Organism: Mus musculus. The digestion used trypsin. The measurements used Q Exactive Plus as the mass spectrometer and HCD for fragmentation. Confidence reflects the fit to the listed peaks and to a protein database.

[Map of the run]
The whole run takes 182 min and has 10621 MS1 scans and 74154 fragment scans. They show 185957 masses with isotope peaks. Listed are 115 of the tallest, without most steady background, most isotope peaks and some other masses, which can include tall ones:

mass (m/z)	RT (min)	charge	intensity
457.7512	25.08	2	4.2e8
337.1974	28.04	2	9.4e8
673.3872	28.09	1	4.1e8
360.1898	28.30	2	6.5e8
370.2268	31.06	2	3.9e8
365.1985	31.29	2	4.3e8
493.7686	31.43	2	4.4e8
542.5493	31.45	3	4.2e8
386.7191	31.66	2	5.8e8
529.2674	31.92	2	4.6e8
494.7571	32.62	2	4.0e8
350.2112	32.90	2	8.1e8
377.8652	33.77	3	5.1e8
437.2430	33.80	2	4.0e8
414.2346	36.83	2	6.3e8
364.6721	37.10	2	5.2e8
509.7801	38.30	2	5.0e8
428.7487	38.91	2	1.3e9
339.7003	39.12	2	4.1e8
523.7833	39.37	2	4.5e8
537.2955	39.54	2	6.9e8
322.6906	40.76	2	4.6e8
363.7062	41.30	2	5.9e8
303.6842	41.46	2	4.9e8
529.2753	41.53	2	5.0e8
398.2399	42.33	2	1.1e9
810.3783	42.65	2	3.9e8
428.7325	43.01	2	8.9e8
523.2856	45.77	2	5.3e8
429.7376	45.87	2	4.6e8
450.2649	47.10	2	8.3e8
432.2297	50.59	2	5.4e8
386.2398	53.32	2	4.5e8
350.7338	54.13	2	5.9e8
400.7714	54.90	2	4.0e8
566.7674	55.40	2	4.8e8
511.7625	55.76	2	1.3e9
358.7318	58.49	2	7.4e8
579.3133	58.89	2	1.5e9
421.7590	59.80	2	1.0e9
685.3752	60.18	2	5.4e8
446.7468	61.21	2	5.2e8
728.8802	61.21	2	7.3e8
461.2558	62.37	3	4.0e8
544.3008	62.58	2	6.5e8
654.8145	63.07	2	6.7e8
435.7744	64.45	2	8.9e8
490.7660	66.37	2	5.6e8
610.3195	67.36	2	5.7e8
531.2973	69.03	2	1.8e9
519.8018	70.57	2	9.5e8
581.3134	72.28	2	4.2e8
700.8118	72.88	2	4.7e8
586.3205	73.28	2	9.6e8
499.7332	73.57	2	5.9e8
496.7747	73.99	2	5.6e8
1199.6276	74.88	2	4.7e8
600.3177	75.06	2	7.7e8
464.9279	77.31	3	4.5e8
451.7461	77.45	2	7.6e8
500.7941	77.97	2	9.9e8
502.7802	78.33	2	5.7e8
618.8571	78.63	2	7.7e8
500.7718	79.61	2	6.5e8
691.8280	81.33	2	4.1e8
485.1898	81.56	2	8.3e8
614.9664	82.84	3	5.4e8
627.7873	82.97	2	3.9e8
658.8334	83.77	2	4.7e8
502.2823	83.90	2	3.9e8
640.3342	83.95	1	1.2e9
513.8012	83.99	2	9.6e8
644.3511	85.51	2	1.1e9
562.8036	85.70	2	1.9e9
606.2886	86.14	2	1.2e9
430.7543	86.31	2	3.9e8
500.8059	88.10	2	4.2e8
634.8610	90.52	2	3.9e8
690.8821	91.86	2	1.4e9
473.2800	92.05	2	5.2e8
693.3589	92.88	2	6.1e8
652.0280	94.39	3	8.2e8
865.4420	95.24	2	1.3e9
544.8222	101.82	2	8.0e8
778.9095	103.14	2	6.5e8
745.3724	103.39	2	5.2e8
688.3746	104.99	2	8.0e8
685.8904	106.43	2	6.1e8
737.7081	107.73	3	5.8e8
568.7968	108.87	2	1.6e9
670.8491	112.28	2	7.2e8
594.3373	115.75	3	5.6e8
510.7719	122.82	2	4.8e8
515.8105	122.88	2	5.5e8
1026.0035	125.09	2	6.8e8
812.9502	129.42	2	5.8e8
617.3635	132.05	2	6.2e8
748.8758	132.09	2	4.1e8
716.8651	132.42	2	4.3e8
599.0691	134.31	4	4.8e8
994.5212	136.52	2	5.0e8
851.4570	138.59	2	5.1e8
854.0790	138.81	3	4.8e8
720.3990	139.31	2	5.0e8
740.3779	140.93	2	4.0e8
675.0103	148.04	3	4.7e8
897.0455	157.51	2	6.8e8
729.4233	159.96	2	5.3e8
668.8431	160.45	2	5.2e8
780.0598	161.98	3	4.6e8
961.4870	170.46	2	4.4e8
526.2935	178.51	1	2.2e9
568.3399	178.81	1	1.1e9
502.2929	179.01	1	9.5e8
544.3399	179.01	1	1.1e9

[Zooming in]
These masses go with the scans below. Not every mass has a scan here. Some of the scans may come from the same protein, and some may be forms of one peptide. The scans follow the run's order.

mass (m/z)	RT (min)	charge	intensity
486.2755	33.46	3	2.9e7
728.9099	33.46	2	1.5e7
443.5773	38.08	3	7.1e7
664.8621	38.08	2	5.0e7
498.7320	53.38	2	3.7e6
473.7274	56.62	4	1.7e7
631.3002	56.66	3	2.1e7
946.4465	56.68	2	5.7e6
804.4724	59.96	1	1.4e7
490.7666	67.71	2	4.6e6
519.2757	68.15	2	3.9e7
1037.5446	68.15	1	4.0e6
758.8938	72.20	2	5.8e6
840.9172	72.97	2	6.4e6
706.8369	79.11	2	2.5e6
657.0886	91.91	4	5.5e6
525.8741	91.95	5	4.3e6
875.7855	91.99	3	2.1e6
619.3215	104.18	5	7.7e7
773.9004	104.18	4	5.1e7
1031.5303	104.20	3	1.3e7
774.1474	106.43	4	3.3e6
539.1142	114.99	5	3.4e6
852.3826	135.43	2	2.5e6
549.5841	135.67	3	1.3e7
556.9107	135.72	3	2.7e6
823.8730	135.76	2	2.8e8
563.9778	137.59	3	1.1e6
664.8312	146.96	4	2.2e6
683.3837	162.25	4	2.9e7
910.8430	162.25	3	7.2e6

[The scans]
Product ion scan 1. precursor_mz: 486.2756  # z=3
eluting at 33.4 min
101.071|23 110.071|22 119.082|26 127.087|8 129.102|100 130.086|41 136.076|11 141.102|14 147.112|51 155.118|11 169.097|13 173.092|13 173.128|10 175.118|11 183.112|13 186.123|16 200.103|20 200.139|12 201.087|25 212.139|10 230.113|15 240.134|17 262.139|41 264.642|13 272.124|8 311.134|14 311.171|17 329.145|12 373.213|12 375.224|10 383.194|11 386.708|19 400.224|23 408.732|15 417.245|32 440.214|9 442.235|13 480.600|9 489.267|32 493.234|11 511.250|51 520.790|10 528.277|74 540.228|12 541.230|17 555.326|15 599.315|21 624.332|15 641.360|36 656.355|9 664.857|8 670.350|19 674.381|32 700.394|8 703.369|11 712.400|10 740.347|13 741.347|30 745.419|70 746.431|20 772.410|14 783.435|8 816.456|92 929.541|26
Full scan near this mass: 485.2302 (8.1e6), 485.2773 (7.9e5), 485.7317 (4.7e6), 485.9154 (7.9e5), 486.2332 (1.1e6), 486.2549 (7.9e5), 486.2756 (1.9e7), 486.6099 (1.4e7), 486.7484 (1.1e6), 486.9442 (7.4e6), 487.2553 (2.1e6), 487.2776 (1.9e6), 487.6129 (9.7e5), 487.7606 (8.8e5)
Suggested sequence: KAEAQIAAK[+57.0215]NLDK
Posterior probability: 0.90
Source protein: Aspartate aminotransferase, mitochondrial (Got2, P05202)
Annotation: y1 (147.112), y2 (262.139), y3 (375.224), y4 (489.267), y5 (674.381), y6 (745.419), y6^2 (373.213), y7 (816.456), y7^2 (408.732), y8 (929.541), y12^2 (664.857), b2 (200.139), b5 (528.277), b5^2 (264.642), b6 (641.360), b7 (712.400), b8 (783.435), y1-H2O (129.102), y1-NH3 (130.086), y9-NH3^2 (520.790), b2-NH3 (183.112), b3-H2O (311.171), b4-NH3 (383.194), b5-NH3 (511.250), b6-NH3 (624.332), precursor-NH3^3 (480.600), int. AE-CO (173.092), int. AQ (200.103), int. AE (201.087), int. AEA (272.124), int. EAQ-H2O (311.134), int. EAQ (329.145), imm(Q) (101.071)

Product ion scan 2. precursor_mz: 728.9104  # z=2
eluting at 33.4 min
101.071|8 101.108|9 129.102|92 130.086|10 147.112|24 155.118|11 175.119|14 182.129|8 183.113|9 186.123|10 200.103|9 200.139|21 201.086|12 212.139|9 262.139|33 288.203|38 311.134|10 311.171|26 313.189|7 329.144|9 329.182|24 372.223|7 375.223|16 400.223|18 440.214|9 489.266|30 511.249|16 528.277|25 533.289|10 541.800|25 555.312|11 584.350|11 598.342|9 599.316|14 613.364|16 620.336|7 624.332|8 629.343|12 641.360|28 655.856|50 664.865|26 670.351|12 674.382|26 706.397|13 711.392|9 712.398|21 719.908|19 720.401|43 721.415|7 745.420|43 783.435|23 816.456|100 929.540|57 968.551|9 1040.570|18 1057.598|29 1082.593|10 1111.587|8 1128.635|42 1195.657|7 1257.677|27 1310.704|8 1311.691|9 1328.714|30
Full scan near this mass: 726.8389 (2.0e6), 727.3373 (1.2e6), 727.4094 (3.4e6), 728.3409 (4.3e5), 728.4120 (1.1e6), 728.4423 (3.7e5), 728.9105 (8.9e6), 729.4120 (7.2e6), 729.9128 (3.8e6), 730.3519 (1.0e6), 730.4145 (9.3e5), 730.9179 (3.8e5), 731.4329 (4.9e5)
The same neutral mass as scan 1, in a different charge state and at about the same time. The peaks in common include scan 1's y2, y3, y4, y5, y6, y7, y8 and y12^2.
Suggested sequence: KAEAQIAAK[+57.0215]NLDK
Posterior probability: 0.90
Source protein: Aspartate aminotransferase, mitochondrial (Got2, P05202)
Annotation: y1 (147.112), y2 (262.139), y3 (375.223), y4 (489.266), y5 (674.382), y6 (745.420), y7 (816.456), y8 (929.540), y9 (1057.598), y10 (1128.635), y11 (1257.677), y11^2 (629.343), y12 (1328.714), y12^2 (664.865), b2 (200.139), b3 (329.182), b5 (528.277), b6 (641.360), b7 (712.398), b8 (783.435), b9 (968.551), b10 (1082.593), b10^2 (541.800), b11^2 (598.342), b12 (1310.704), b12^2 (655.856), y1-H2O (129.102), y1-NH3 (130.086), y9-NH3 (1040.570), y11-H2O^2 (620.336), y12-NH3 (1311.691), b2-H2O (182.129), b2-NH3 (183.113), b3-H2O (311.171), b5-NH3 (511.249), b6-NH3 (624.332), b10-NH3^2 (533.289), a1 (101.108), a6 (613.364), precursor-H2O^2 (719.908), precursor-NH3^2 (720.401), int. AQ (200.103), int. AE (201.086), int. EAQ-H2O (311.134), int. AQI (313.189), int. EAQ (329.144), imm(Q) (101.071)

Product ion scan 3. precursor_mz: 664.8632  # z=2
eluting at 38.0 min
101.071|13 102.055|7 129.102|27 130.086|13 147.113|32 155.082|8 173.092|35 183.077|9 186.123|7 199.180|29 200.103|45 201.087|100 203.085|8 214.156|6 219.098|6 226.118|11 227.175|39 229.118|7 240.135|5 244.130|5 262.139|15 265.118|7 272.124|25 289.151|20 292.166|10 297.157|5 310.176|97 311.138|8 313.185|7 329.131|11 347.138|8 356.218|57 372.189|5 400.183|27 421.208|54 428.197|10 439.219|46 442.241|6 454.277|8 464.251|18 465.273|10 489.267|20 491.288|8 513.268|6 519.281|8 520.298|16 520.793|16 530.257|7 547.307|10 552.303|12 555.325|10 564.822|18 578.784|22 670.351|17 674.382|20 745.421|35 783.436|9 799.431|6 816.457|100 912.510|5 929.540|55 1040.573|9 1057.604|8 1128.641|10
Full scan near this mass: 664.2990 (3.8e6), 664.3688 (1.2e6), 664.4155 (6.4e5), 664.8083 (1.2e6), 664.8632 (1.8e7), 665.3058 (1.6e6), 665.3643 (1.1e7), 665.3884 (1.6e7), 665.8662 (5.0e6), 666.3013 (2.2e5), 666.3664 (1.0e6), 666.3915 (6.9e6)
Against scan 1, this peptide measures about 128.09 Da lighter. Shared peaks include scan 1's y1, y2, y4, y5, y6, y7 and y8. Moved by the same mass: that scan's b5 to 400.183 (b4 here), b6 to 513.268 (b5 here).
Suggested sequence: AEAQIAAK[+57.0215]NLDK
Posterior probability: 0.75
Source protein: Aspartate aminotransferase, mitochondrial (Got2, P05202), if the peptide is right
Annotation: y1 (147.113), y2 (262.139), y4 (489.267), y5 (674.382), y6 (745.421), y7 (816.457), y8 (929.540), y8^2 (465.273), y9 (1057.604), y10 (1128.641), y10^2 (564.822), b2 (201.087), b3 (272.124), b4 (400.183), b5 (513.268), y1-H2O (129.102), y1-NH3 (130.086), y7-NH3 (799.431), y8-NH3 (912.510), y9-NH3 (1040.573), y9-H2O^2 (520.298), y9-NH3^2 (520.793), b2-H2O (183.077), a2 (173.092), a3 (244.130), a4 (372.189), int. AQ (200.103), int. LD (229.118), int. AQI (313.185), int. AAK[+57.0215]N (442.241), imm(Q) (101.071), imm(E) (102.055)

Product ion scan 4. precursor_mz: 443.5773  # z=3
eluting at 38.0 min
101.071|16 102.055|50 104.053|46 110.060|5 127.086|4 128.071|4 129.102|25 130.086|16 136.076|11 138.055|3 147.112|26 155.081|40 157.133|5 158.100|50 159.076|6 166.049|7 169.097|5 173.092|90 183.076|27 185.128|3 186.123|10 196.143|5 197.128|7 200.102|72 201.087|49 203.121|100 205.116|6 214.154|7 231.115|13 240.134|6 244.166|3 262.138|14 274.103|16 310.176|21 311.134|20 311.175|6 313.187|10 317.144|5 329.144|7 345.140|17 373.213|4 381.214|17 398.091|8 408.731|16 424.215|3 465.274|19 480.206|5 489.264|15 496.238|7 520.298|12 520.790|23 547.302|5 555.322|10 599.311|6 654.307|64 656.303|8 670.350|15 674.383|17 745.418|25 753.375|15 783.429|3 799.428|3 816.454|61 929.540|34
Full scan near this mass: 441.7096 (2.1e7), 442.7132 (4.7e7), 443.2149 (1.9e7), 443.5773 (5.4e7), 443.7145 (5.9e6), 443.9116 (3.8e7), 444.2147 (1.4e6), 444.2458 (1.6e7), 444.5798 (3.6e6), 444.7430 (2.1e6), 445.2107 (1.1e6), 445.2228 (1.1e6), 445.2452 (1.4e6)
Compared with scan 1, this peptide measures about 128.09 Da lighter. Recurring here: that scan's y2, y4, y5, y6, y6^2, y7, y7^2 and y8.
Suggested sequence: AEAQIAAK[+57.0215]NLDK
Posterior probability: 0.75
Source protein: Aspartate aminotransferase, mitochondrial (Got2, P05202), if the peptide is right
Annotation: y1 (147.112), y2 (262.138), y4 (489.264), y5 (674.383), y6 (745.418), y6^2 (373.213), y7 (816.454), y7^2 (408.731), y8 (929.540), y8^2 (465.274), b2 (201.087), y1-H2O (129.102), y1-NH3 (130.086), y7-NH3 (799.428), y9-H2O^2 (520.298), y9-NH3^2 (520.790), b2-H2O (183.076), b5-NH3 (496.238), a2 (173.092), int. EAQ-H2O (311.134), int. AQI (313.187), int. EAQ (329.144), imm(Q) (101.071), imm(E) (102.055)

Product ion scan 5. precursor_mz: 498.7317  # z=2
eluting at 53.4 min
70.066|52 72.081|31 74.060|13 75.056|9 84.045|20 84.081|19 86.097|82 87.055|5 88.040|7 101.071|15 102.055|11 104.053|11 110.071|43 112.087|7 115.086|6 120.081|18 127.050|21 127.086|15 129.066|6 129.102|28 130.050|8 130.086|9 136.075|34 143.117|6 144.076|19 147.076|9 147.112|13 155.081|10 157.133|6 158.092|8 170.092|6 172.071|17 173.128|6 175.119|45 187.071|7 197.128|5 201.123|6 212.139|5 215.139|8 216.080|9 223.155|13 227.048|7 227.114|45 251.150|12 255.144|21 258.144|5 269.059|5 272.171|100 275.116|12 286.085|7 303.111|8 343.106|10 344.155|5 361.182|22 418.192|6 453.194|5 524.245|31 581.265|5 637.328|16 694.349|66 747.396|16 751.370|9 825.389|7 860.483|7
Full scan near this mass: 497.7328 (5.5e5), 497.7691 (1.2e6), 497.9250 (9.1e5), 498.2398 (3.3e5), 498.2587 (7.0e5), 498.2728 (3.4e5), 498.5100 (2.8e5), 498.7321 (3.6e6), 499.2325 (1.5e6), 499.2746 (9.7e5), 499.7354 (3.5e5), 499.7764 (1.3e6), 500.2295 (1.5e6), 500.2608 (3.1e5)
Suggested sequence: [+57.0215]-NMGLYGER
Posterior probability: 0.85
Source protein: Aspartate aminotransferase, mitochondrial (Got2, P05202)
Annotation: y1 (175.119), y3 (361.182), y4 (524.245), y5 (637.328), y6 (694.349), y7 (825.389), b1 (172.071), b2 (303.111), y1-NH3 (158.092), y3-NH3 (344.155), b2-NH3 (286.085), b3-NH3 (343.106), a1 (144.076), a2 (275.116), imm(E-H2O) (84.045), imm(L/I) (86.097), imm(N) (87.055), imm(E) (102.055), imm(M) (104.053), imm(R-NH3) (112.087), imm(Y) (136.075)

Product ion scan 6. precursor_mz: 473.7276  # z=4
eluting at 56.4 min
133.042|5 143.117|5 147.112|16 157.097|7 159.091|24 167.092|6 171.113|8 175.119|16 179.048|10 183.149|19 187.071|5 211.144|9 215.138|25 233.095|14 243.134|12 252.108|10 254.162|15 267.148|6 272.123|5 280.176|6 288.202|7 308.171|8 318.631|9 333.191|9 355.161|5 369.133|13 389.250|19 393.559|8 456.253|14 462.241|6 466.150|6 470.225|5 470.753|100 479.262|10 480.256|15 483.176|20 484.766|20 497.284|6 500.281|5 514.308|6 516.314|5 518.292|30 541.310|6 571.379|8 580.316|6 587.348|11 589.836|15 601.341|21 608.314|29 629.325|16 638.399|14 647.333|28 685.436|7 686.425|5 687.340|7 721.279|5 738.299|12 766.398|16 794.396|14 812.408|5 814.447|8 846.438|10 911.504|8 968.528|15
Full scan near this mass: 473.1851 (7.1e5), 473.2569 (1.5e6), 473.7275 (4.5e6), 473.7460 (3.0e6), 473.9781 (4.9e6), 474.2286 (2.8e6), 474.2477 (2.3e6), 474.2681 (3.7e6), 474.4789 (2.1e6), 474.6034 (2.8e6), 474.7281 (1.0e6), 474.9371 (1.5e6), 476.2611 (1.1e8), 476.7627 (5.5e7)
Suggested sequence: C[+57.0215]AHNPTGVDPRPEQWK
Posterior probability: 0.90
Source protein: Aspartate aminotransferase, mitochondrial (Got2, P05202)
Annotation: y1 (147.112), y2 (333.191), y5 (687.340), y7^2 (470.753), b3 (369.133), b4 (483.176), b7 (738.299), y7-NH3^2 (462.241), b4-NH3 (466.150), a1 (133.042), int. GVD (272.123), int. PEQ (355.161), int. PTGVD (470.225), int. PRPE (480.256), int. PRPEQ (608.314), int. PRPEQW (794.396), imm(W) (159.091)

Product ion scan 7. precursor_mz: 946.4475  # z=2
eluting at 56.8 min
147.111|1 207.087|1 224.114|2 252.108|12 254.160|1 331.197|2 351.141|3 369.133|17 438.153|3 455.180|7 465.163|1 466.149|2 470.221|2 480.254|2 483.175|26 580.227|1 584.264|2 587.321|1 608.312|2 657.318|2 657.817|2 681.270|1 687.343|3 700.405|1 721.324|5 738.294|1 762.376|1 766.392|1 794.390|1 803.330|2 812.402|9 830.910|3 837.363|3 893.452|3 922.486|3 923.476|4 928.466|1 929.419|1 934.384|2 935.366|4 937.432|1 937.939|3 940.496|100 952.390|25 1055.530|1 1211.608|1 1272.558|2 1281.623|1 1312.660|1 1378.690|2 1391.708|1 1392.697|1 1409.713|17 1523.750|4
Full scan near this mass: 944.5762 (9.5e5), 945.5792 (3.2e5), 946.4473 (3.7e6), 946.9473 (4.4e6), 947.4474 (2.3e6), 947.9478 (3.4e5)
The same neutral mass as scan 6, in a different charge state and at about the same time. The peaks in common include that scan's b3, b4, b7, y1 and y5.
Suggested sequence: C[+57.0215]AHNPTGVDPRPEQWK
Posterior probability: 0.99
Source protein: Aspartate aminotransferase, mitochondrial (Got2, P05202)
Annotation: y1 (147.111), y5 (687.343), y7 (940.496), y8 (1055.530), y10 (1211.608), y11 (1312.660), y12 (1409.713), y13 (1523.750), y13^2 (762.376), y14^2 (830.910), b3 (369.133), b4 (483.175), b5 (580.227), b6 (681.270), b7 (738.294), b8 (837.363), b9 (952.390), y7-H2O (922.486), y7-NH3 (923.476), y12-H2O (1391.708), y12-NH3 (1392.697), b4-H2O (465.163), b4-NH3 (466.149), b9-H2O (934.384), b9-NH3 (935.366), a4 (455.180), precursor-H2O^2 (937.432), int. HN-CO (224.114), int. HN (252.108), int. PR (254.160), int. PTGVD (470.221), int. PRPE (480.254), int. PRPEQ (608.312), int. PRPEQW (794.390)

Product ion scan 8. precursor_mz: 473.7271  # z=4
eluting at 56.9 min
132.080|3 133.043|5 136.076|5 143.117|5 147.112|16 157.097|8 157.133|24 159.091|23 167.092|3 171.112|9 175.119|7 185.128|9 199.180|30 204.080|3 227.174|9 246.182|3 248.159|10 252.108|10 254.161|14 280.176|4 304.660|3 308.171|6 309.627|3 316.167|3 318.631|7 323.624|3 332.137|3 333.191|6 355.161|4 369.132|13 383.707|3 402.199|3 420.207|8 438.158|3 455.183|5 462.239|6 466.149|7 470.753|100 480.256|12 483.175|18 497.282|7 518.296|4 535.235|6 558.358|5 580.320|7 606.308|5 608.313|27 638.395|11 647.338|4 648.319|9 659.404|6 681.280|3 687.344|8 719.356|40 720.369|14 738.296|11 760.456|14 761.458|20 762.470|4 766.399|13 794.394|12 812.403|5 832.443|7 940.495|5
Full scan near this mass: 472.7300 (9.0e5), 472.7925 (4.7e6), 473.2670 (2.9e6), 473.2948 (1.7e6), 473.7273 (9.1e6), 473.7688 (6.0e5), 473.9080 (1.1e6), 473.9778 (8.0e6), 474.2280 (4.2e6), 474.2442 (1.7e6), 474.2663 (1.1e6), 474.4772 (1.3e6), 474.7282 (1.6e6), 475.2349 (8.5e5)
Same neutral mass as scan 7, in a different charge state and at about the same time. Recurring here: that scan's b3, b4, b6, b7, y1, y5 and y7.
Suggested sequence: C[+57.0215]AHNPTGVDPRPEQWK
Posterior probability: 0.99
Source protein: Aspartate aminotransferase, mitochondrial (Got2, P05202)
Annotation: y1 (147.112), y2 (333.191), y5 (687.344), y7 (940.495), y7^2 (470.753), y10^2 (606.308), b3 (369.132), b4 (483.175), b6 (681.280), b7 (738.296), y2-NH3 (316.167), y7-NH3^2 (462.239), y11-NH3^2 (648.319), b4-NH3 (466.149), b6-H2O^2 (332.137), a1 (133.043), a2 (204.080), a4 (455.183), int. PEQ (355.161), int. PRPE (480.256), int. PRPEQ (608.313), int. PRPEQW (794.394), imm(W) (159.091)

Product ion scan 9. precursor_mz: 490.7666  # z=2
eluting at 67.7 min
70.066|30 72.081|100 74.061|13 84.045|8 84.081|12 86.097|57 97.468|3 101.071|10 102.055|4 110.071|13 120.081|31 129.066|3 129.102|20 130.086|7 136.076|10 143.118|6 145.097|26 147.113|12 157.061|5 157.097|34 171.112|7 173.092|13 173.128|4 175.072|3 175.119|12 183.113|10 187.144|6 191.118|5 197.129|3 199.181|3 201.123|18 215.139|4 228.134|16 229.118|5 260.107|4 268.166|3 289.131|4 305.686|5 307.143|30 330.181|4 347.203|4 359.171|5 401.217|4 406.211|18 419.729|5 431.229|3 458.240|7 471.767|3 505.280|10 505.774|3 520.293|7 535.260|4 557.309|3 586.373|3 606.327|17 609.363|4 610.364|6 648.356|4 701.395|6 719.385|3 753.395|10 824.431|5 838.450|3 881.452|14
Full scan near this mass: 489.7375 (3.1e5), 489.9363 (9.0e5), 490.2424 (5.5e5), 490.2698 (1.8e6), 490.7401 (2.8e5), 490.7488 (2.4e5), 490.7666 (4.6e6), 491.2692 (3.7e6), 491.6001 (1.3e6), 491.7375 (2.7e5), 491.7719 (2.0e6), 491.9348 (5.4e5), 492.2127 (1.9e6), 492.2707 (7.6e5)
Suggested sequence: VGAFTVVC[+57.0215]K
Posterior probability: 0.99
Source protein: Aspartate aminotransferase, mitochondrial (Got2, P05202)
Annotation: y1 (147.113), y2 (307.143), y3 (406.211), y4 (505.280), y5 (606.327), y6 (753.395), y7 (824.431), y8 (881.452), b2 (157.097), b3 (228.134), y1-NH3 (130.086), y2-H2O (289.131), b5-H2O (458.240), b6-H2O (557.309), a2 (129.102), int. GA-CO (101.071), int. GA (129.066), int. TV-CO (173.128), int. TV-H2O (183.113), int. TV (201.123), int. VC[+57.0215] (260.107), int. VVC[+57.0215] (359.171), imm(V) (72.081), imm(T) (74.061), imm(K-NH3) (84.081), imm(F) (120.081)

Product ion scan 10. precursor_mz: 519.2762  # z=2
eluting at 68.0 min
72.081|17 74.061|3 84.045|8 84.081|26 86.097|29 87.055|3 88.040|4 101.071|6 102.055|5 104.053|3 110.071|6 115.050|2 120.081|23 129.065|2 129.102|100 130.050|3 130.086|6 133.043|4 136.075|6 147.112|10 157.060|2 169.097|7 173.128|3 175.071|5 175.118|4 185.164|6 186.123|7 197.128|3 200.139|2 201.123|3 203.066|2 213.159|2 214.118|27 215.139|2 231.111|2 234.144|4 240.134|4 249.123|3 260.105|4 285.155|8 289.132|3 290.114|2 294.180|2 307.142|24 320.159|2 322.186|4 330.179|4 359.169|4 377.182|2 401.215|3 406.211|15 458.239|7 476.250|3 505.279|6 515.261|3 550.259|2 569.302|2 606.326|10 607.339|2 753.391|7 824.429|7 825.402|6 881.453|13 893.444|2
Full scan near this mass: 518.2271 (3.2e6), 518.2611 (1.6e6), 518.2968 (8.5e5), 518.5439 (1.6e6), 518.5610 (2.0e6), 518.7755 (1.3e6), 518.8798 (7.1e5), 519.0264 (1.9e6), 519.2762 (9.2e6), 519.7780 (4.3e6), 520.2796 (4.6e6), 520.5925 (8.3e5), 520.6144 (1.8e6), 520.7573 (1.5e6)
Compared with scan 9, this peptide measures about 57.02 Da heavier. Recurring here: that scan's y1, y2, y3, y4, y5, y6, y7 and y8. Moved by the same mass: scan 9's b2 to 214.118, b3 to 285.155.
Suggested sequence: [+57.0215]-VGAFTVVC[+57.0215]K
Posterior probability: 0.85
Source protein: Aspartate aminotransferase, mitochondrial (Got2, P05202)
Annotation: y1 (147.112), y2 (307.142), y3 (406.211), y4 (505.279), y5 (606.326), y6 (753.391), y7 (824.429), y8 (881.453), b2 (214.118), b3 (285.155), y1-NH3 (130.086), y2-H2O (289.132), y2-NH3 (290.114), b5-H2O (515.261), a1 (129.102), a2 (186.123), int. GA-CO (101.071), int. GA (129.065), int. TV-CO (173.128), int. TV (201.123), int. FT-H2O (231.111), int. FT (249.123), int. VC[+57.0215] (260.105), int. AFT (320.159), int. GAFT (377.182), imm(V) (72.081), imm(T) (74.061), imm(K-NH3) (84.081), imm(F) (120.081), imm(C(cam)) (133.043)

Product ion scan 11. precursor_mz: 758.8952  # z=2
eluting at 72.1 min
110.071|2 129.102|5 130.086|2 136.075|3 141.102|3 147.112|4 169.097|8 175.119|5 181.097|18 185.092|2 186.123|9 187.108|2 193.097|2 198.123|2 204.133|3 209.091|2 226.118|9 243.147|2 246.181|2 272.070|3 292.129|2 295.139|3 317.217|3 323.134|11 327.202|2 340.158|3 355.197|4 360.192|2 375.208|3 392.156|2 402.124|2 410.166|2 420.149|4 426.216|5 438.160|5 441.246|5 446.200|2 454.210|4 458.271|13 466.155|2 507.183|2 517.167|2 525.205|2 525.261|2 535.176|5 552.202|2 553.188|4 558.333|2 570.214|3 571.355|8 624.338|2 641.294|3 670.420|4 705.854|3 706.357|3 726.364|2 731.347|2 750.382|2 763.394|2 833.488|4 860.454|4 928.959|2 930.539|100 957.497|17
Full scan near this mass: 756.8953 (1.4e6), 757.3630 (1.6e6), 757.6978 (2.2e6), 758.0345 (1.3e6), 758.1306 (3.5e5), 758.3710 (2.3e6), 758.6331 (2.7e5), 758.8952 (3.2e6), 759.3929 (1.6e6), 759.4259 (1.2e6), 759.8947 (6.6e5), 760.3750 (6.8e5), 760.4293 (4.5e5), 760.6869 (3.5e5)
Suggested sequence: [+57.0215]-DDNGKPYVLPSVR
Posterior probability: 0.55
Not ruled out: DDNGK[+57.0215]PYVLPSVR, 0.15
These differ only in where the modification sits.
Source protein: Aspartate aminotransferase, mitochondrial (Got2, P05202), if the peptide is right
Annotation (top candidate): y1 (175.119), y4 (458.271), y5 (571.355), y6 (670.420), y7 (833.488), y8 (930.539), y10^2 (558.333), b3 (402.124), y4-NH3 (441.246), y6-NH3^2 (327.202), b5-NH3 (570.214), precursor-NH3^2 (750.382), int. SV-H2O (169.097), int. PS (185.092), int. GK (186.123), int. SV (187.108), int. PYV (360.192), imm(Y) (136.075)

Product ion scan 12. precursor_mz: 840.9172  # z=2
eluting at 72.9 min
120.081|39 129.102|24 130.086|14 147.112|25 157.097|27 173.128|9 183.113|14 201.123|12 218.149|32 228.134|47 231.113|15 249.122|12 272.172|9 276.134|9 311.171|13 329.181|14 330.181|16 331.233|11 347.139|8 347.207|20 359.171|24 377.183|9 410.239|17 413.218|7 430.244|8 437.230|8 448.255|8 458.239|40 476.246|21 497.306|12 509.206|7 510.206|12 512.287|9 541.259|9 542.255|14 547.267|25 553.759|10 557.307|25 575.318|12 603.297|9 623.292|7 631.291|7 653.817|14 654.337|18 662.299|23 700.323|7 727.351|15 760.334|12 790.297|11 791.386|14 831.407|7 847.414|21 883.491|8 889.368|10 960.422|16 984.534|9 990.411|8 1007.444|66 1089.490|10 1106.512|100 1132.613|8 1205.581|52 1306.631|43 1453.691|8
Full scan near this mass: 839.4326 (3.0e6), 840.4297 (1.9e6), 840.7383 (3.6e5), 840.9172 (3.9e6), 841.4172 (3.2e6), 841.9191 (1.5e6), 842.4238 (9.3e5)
Relative to scan 9, this peptide measures about 700.30 Da heavier. Shared peaks include that scan's b2, b3 and y1. Shifted by that mass: scan 9's y2 to 1007.444 (y8 here), y3 to 1106.512 (y9 here), y5 to 1306.631 (y11 here), y6 to 1453.691 (y12 here).
Suggested sequence: VGAFTVVC[+57.0215]K[+57.0215]DAEEAK
Posterior probability: 0.75
Source protein: Aspartate aminotransferase, mitochondrial (Got2, P05202), if the peptide is right
Annotation: y1 (147.112), y2 (218.149), y5 (547.267), y6 (662.299), y7 (847.414), y8 (1007.444), y9 (1106.512), y9^2 (553.759), y11 (1306.631), y11^2 (653.817), y12 (1453.691), y12^2 (727.351), y14^2 (791.386), b2 (157.097), b3 (228.134), b5 (476.246), b6 (575.318), b11^2 (603.297), y1-NH3 (130.086), y2-NH3 (201.123), y3-H2O (329.181), y8-NH3 (990.411), y9-NH3 (1089.490), b5-H2O (458.239), b6-H2O (557.307), a2 (129.102), a5 (448.255), int. FT-H2O (231.113), int. FT (249.122), int. GAF (276.134), int. GAFT (377.183), imm(F) (120.081)

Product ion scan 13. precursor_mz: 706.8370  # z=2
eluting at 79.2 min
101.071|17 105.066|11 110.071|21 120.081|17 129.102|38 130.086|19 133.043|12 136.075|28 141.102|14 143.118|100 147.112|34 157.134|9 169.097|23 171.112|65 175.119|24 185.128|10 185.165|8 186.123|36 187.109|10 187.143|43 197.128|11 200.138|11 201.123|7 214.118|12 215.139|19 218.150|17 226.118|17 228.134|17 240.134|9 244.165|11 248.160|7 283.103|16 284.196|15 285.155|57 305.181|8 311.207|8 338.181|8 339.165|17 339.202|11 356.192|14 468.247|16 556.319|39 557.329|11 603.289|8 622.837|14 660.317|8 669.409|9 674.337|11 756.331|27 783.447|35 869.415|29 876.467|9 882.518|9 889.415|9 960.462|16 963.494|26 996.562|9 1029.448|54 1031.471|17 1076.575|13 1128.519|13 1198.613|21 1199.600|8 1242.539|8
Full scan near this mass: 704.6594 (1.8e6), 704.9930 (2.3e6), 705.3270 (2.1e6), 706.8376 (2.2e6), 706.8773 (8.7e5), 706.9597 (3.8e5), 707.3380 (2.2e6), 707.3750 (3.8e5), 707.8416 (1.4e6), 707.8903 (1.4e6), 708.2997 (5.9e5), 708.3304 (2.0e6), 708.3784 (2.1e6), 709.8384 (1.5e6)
Suggested sequence: GINVC[+57.0215]LC[+57.0215]QSYAK
Posterior probability: 0.99
Source protein: Aspartate aminotransferase, mitochondrial (Got2, P05202)
Annotation: y1 (147.112), y2 (218.150), y4 (468.247), y6 (756.331), y7 (869.415), y8 (1029.448), y9 (1128.519), b2 (171.112), b3 (285.155), y1-H2O (129.102), y1-NH3 (130.086), y2-H2O (200.138), y2-NH3 (201.123), a2 (143.118), imm(Q) (101.071), imm(C(cam)) (133.043), imm(Y) (136.075)

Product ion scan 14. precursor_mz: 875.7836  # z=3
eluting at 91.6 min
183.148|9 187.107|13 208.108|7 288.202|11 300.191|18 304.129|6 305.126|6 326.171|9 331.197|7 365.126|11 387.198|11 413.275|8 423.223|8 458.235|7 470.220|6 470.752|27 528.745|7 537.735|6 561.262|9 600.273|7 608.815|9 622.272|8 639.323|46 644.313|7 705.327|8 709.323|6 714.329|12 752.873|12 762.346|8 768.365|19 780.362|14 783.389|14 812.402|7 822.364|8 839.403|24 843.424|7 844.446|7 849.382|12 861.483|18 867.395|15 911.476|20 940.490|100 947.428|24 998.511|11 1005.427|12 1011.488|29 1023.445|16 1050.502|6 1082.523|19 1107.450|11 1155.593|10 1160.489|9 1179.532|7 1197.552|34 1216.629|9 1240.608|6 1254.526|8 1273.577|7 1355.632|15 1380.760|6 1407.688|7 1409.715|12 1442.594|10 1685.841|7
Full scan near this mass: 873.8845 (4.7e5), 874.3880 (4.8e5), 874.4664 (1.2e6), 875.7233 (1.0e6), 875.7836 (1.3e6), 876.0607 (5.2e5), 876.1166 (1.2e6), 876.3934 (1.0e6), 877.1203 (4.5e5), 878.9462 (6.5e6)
Against scan 7, this peptide measures about 733.45 Da heavier. Shared peaks include scan 7's y7 and y12. Moved by the same mass: scan 7's b4 to 1216.629 (b11 here), b9 to 1685.841 (b16 here).
Suggested sequence: SVLLLHAC[+57.0215]AHNPTGVDPRPEQWK
Posterior probability: 0.90
Source protein: Aspartate aminotransferase, mitochondrial (Got2, P05202)
Annotation: y7 (940.490), y7^2 (470.752), y12 (1409.715), y18^2 (1050.502), b2 (187.107), b3 (300.191), b4 (413.275), b11 (1216.629), b11^2 (608.815), b16 (1685.841), b16^2 (843.424), int. PTGVD (470.220)

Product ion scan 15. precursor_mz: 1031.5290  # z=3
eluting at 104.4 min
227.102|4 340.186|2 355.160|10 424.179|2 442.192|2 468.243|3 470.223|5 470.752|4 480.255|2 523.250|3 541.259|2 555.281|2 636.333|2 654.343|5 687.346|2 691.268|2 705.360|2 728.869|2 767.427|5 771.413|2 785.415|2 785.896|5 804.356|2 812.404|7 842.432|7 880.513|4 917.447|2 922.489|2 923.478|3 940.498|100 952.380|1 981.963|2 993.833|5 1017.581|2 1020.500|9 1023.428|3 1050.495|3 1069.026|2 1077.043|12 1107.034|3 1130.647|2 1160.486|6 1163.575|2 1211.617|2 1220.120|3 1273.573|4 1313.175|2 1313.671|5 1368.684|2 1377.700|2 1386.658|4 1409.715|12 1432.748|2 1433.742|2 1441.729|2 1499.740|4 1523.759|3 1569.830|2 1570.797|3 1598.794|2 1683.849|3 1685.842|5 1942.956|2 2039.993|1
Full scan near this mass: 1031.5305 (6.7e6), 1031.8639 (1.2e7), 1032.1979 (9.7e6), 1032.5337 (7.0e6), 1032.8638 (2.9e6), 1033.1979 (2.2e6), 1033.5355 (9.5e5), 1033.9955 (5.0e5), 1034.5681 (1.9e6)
Against scan 14, this peptide measures about 467.24 Da heavier. The peaks in common include scan 14's y7, y7^2, y12 and y18^2. Moved by the same mass, divided by the ion's charge: scan 14's b2 to 654.343 (b6 here), b3 to 767.427 (b7 here), b4 to 880.513 (b8 here), b11 to 1683.849 (b15 here), b11^2 to 842.432 (b15^2 here).
Suggested sequence: IPEQSVLLLHAC[+57.0215]AHNPTGVDPRPEQWK
Posterior probability: 0.99
Source protein: Aspartate aminotransferase, mitochondrial (Got2, P05202)
Annotation: y5 (687.346), y7 (940.498), y7^2 (470.752), y10 (1211.617), y12 (1409.715), y12^2 (705.360), y13 (1523.759), y17^2 (981.963), y18^2 (1050.495), y19^2 (1107.034), y20^2 (1163.575), y21^2 (1220.120), y23^2 (1313.175), y25^2 (1441.729), y26^3 (993.833), b3 (340.186), b4 (468.243), b5 (555.281), b6 (654.343), b7 (767.427), b8 (880.513), b10 (1130.647), b13 (1432.748), b14 (1569.830), b14^2 (785.415), b15 (1683.849), b15^2 (842.432), b20^2 (1077.043), y7-H2O (922.489), y7-NH3 (923.478), y24-NH3^2 (1368.684), b6-H2O (636.333), int. PE (227.102), int. PEQ (355.160), int. PEQS (442.192), int. PTGVD (470.223), int. PRPE (480.255), int. PEQSV (541.259), y23^2 13C (1313.671), b13 13C (1433.742)

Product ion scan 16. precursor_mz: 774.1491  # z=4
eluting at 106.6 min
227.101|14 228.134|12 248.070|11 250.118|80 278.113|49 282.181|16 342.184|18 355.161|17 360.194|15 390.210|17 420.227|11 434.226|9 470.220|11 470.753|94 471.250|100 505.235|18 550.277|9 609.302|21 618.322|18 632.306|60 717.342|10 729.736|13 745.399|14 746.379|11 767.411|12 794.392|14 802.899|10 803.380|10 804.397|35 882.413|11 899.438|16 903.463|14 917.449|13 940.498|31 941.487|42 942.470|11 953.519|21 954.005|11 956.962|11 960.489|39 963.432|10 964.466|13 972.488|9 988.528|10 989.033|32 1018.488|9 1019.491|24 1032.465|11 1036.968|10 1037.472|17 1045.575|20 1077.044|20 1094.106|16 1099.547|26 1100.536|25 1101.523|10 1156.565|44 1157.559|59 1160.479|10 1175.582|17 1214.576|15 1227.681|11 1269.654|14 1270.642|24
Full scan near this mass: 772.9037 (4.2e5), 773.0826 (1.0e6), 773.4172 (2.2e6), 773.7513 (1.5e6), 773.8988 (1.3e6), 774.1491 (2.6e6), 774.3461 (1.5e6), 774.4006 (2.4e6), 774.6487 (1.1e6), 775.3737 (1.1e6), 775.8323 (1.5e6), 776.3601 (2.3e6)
Suggested sequence: no confident match

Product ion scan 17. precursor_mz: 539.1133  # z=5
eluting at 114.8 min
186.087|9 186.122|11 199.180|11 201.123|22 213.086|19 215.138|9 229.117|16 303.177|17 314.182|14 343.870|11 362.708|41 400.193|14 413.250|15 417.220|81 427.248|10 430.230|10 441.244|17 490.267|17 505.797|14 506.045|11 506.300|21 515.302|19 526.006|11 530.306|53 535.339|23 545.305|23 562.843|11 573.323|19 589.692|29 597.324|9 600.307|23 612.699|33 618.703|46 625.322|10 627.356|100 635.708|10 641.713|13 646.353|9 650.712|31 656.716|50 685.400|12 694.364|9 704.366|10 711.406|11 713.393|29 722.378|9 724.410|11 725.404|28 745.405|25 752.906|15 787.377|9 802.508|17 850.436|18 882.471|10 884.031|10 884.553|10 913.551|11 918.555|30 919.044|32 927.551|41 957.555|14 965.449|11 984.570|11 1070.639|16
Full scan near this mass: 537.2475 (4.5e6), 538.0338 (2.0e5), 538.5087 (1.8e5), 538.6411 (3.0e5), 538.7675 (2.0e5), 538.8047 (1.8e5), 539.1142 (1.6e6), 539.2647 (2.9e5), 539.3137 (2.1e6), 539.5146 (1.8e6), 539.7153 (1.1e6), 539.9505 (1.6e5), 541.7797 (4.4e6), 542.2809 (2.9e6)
Suggested sequence: RVESQLK[+57.0215]ILIRPLYSNPPLNGAR
Posterior probability: 0.75
Source protein: Aspartate aminotransferase, mitochondrial (Got2, P05202), if the peptide is right
Annotation: y3 (303.177), y4 (417.220), y5 (530.306), y6 (627.356), y6^2 (314.182), y7 (724.410), y7^2 (362.708), b5 (600.307), b6 (713.393), b8^2 (506.300), b9^2 (562.843), b13^2 (802.508), b13^3 (535.339), b14^2 (884.031), b14^3 (589.692), b15^2 (927.551), b15^3 (618.703), b16^2 (984.570), b16^3 (656.716), y4-NH3 (400.193), b7-NH3^2 (441.244), b15-NH3^2 (919.044), a6 (685.400), int. VE-CO (201.123), int. VE (229.117)

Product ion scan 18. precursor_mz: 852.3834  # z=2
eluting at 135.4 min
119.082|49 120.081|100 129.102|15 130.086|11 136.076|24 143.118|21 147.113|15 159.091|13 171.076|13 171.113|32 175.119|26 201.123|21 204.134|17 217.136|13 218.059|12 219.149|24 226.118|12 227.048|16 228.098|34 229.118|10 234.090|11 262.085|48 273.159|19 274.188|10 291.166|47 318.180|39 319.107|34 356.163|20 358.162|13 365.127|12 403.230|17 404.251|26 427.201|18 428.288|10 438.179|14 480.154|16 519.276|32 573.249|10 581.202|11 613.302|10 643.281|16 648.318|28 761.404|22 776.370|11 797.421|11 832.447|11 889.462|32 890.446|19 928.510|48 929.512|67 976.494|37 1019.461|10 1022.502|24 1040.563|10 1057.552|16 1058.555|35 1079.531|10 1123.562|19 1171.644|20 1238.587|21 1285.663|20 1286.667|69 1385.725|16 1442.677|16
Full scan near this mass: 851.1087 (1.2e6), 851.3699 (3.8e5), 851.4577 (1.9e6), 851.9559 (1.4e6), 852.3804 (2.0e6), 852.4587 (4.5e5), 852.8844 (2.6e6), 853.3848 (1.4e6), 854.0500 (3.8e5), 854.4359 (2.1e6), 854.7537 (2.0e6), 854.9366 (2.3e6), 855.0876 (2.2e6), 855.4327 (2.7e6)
Suggested sequence: no confident match

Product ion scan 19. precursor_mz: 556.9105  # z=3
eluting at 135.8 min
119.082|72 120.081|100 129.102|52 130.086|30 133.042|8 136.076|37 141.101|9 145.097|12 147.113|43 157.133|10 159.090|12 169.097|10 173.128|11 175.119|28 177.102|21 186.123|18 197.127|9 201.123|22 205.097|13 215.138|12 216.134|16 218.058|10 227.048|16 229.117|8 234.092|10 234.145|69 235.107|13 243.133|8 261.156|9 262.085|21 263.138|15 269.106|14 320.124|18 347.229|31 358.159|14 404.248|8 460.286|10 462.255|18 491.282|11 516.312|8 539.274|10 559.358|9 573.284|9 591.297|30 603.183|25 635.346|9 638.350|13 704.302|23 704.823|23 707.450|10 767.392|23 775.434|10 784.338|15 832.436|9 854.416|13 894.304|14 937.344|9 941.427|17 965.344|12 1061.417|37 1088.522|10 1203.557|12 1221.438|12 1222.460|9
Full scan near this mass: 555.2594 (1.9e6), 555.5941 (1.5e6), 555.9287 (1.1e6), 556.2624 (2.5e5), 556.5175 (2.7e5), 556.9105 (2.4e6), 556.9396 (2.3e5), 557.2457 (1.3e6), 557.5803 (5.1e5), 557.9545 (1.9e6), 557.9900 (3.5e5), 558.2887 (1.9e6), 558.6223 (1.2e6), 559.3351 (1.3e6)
Suggested sequence: TC[+57.0215]GFDFSGALEDISK plus a sodium ion in place of a proton (+21.982 Da), site not determined
Posterior probability: 0.90
Source protein: Aspartate aminotransferase, mitochondrial (Got2, P05202)
Annotation: y1 (147.113), y2 (234.145), y3 (347.229), y4 (462.255), y5 (591.297), y8 (832.436), y11 (1203.557), y14^2 (784.338), b2 (262.085), b5 (603.183), b8 (894.304), b9 (965.344), y1-H2O (129.102), y1-NH3 (130.086), y2-H2O (216.134), y5-H2O (573.284), a2 (234.092), a9 (937.344), int. LED (358.159), imm(F) (120.081), imm(C(cam)) (133.042)

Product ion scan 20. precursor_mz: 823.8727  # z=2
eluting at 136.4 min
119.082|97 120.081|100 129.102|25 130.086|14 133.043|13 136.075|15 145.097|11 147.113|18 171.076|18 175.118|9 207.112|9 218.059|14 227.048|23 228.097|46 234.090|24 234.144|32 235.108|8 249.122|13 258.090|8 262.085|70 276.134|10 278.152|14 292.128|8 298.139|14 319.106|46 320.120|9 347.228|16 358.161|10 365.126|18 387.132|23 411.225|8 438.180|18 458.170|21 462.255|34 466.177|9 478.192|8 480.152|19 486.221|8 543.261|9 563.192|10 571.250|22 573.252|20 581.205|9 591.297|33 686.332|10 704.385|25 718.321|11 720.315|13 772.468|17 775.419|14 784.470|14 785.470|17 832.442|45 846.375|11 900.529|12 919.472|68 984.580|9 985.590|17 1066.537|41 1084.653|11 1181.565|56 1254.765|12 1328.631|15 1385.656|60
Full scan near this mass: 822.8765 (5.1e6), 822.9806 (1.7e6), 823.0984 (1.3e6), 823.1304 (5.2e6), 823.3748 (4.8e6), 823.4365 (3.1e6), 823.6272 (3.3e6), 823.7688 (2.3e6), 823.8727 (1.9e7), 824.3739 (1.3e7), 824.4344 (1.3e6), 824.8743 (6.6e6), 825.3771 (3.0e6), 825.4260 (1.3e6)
Relative to scan 19, the neutral mass is about 21.98 Da lighter. Recurring here: that scan's b2, y1, y2, y3, y4, y5 and y8. Shifted by that mass: that scan's b5 to 581.205, y11 to 1181.565.
Suggested sequence: TC[+57.0215]GFDFSGALEDISK
Posterior probability: 0.99
Source protein: Aspartate aminotransferase, mitochondrial (Got2, P05202)
Annotation: y1 (147.113), y2 (234.144), y3 (347.228), y4 (462.255), y5 (591.297), y6 (704.385), y7 (775.419), y8 (832.442), y9 (919.472), y10 (1066.537), y11 (1181.565), y12 (1328.631), y13 (1385.656), b2 (262.085), b3 (319.106), b4 (466.177), b5 (581.205), y1-H2O (129.102), y1-NH3 (130.086), b5-H2O (563.192), a2 (234.090), a4 (438.180), int. FS-CO (207.112), int. C[+57.0215]G (218.059), int. FS (235.108), int. FSG (292.128), int. LED (358.161), int. C[+57.0215]GF (365.126), int. C[+57.0215]GFD (480.152), imm(F) (120.081), imm(C(cam)) (133.043)

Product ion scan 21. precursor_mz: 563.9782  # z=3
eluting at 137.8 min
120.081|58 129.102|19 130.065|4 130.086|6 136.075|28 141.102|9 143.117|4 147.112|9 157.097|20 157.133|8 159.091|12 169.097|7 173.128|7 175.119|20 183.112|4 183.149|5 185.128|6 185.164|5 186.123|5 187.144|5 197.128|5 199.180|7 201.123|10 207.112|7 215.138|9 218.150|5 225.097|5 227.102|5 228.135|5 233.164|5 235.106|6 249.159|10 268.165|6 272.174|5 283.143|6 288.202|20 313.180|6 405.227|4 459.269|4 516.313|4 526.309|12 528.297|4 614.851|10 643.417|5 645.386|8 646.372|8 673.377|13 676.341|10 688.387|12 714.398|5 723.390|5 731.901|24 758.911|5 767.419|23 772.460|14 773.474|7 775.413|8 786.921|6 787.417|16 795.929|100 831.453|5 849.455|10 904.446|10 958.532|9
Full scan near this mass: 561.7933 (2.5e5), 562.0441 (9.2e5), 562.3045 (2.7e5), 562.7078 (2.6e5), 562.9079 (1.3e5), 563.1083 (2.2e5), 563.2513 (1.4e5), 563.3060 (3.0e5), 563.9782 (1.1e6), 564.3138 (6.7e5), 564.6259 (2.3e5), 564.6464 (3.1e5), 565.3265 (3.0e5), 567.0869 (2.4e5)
Suggested sequence: VGASFLQRFFKFSR
Posterior probability: 0.99
Source protein: Aspartate aminotransferase, mitochondrial (Got2, P05202)
Annotation: y1 (175.119), y6 (831.453), y9^2 (614.851), y10^2 (688.387), y11^2 (731.901), y12^2 (767.419), y13^2 (795.929), b2 (157.097), b3 (228.135), y11-NH3^2 (723.390), y12-NH3^2 (758.911), y13-H2O^2 (786.921), y13-NH3^2 (787.417), a2 (129.102), int. SF-CO (207.112), int. SF (235.106), imm(F) (120.081)

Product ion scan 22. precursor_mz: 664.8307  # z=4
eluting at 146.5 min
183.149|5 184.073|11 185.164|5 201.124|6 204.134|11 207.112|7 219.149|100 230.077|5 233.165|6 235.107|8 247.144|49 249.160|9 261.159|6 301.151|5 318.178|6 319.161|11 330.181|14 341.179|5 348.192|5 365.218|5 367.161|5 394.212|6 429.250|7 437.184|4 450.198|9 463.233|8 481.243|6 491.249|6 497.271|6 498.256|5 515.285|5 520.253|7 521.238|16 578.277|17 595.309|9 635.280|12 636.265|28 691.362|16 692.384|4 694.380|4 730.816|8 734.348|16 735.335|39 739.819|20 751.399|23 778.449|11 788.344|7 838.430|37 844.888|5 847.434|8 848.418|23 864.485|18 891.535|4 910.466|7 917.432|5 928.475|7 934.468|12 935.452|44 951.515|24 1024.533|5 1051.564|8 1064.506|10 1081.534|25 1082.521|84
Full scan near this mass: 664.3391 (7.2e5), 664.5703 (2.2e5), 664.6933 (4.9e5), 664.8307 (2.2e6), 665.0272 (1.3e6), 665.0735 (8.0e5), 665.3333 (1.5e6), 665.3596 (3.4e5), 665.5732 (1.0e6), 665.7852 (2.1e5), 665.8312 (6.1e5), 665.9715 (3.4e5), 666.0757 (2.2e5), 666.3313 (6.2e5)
Suggested sequence: ASSWWTHVEMGPPDPILGVTEAFK with an M+1 precursor
Posterior probability: 0.90
Source protein: Aspartate aminotransferase, mitochondrial (Got2, P05202)
Annotation: y3 (365.218), y5 (595.309), y6 (694.380), y7 (751.399), y8 (864.485), y13^2 (692.384), b20^2 (1081.534), y3-NH3 (348.192), y5-NH3 (578.277)

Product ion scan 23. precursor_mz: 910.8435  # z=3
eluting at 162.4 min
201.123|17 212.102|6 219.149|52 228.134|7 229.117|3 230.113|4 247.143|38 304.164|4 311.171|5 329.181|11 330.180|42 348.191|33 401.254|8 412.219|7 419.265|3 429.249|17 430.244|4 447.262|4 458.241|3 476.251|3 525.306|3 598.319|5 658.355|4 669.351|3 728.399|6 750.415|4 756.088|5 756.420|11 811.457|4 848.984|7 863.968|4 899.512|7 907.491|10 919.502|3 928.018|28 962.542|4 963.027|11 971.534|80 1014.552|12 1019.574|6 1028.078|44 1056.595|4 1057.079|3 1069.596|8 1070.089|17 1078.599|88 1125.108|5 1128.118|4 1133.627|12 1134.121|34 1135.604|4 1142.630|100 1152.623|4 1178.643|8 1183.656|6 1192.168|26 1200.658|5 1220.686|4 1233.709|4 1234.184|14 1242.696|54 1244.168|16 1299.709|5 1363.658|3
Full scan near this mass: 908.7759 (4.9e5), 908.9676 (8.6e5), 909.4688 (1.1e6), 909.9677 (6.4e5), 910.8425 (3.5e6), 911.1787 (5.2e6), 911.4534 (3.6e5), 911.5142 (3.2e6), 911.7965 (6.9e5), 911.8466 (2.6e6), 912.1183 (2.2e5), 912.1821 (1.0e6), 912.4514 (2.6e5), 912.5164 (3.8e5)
Suggested sequence: FVTVQTISGTGALRVGASFLQRFFK
Posterior probability: 0.90
Source protein: Aspartate aminotransferase, mitochondrial (Got2, P05202)
Annotation: y10 (1200.658), y11 (1299.709), y15^2 (848.984), y16^2 (899.512), y17^2 (928.018), y18^2 (971.534), y19^2 (1028.078), y20^2 (1078.599), y21^2 (1142.630), y22^2 (1192.168), y23^2 (1242.696), b2 (247.143), b3 (348.191), b4 (447.262), y17-NH3^2 (919.502), y18-NH3^2 (963.027), y20-H2O^2 (1069.596), y20-NH3^2 (1070.089), y21-H2O^2 (1133.627), y21-NH3^2 (1134.121), y22-NH3^2 (1183.656), y23-NH3^2 (1234.184), b3-H2O (330.180), b4-H2O (429.249), b6-H2O (658.355), a2 (219.149), a4 (419.265), int. VT (201.123), int. QT-H2O (212.102), int. VQ (228.134), int. QT (230.113), int. TVQ-H2O (311.171), int. TVQ (329.181), int. SFLQ (476.251)

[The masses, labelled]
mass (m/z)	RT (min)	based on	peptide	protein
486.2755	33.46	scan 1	KAEAQIAAK[+57.0215]NLDK	Got2
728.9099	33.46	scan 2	KAEAQIAAK[+57.0215]NLDK	Got2
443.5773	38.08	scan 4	AEAQIAAK[+57.0215]NLDK (uncertain)	Got2, if the peptide is right
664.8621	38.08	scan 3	AEAQIAAK[+57.0215]NLDK (uncertain)	Got2, if the peptide is right
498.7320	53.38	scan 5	[+57.0215]-NMGLYGER	Got2
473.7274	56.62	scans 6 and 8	C[+57.0215]AHNPTGVDPRPEQWK	Got2
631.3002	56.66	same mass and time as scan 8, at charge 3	C[+57.0215]AHNPTGVDPRPEQWK	Got2
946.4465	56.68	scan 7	C[+57.0215]AHNPTGVDPRPEQWK	Got2
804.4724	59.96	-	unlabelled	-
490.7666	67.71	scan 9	VGAFTVVC[+57.0215]K	Got2
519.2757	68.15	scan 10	[+57.0215]-VGAFTVVC[+57.0215]K	Got2
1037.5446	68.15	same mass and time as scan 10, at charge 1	[+57.0215]-VGAFTVVC[+57.0215]K	Got2
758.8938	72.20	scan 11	[+57.0215]-DDNGKPYVLPSVR (uncertain)	Got2, if the peptide is right
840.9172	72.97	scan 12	VGAFTVVC[+57.0215]K[+57.0215]DAEEAK (uncertain)	Got2, if the peptide is right
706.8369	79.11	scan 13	GINVC[+57.0215]LC[+57.0215]QSYAK	Got2
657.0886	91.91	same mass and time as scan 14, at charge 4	SVLLLHAC[+57.0215]AHNPTGVDPRPEQWK	Got2
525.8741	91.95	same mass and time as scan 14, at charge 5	SVLLLHAC[+57.0215]AHNPTGVDPRPEQWK	Got2
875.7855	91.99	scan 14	SVLLLHAC[+57.0215]AHNPTGVDPRPEQWK	Got2
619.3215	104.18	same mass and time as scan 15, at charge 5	IPEQSVLLLHAC[+57.0215]AHNPTGVDPRPEQWK	Got2
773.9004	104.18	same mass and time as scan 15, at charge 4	IPEQSVLLLHAC[+57.0215]AHNPTGVDPRPEQWK	Got2
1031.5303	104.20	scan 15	IPEQSVLLLHAC[+57.0215]AHNPTGVDPRPEQWK	Got2
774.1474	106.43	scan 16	unlabelled	-
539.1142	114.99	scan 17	RVESQLK[+57.0215]ILIRPLYSNPPLNGAR (uncertain)	Got2, if the peptide is right
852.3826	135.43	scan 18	unlabelled	-
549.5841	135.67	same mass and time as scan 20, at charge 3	TC[+57.0215]GFDFSGALEDISK	Got2
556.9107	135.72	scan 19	TC[+57.0215]GFDFSGALEDISK, carrying a sodium ion in place of a proton (+21.982 Da) at an undetermined site	Got2
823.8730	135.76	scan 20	TC[+57.0215]GFDFSGALEDISK	Got2
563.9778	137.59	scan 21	VGASFLQRFFKFSR	Got2
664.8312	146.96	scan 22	ASSWWTHVEMGPPDPILGVTEAFK with an M+1 precursor	Got2
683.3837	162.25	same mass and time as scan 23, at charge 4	FVTVQTISGTGALRVGASFLQRFFK	Got2
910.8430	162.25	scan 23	FVTVQTISGTGALRVGASFLQRFFK	Got2

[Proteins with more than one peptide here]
- Scans 1, 2, 5, 6, 7, 8, 9, 10, 13, 14, 15, 19, 20, 21, 22 and 23: 11 peptides of Aspartate aminotransferase, mitochondrial (Got2, P05202). These scans cover residues 29-52, 82-94, 126-153, 186-227 and 268-296 of its 430 residues. Scans 3, 4, 11, 12 and 17 may belong here too.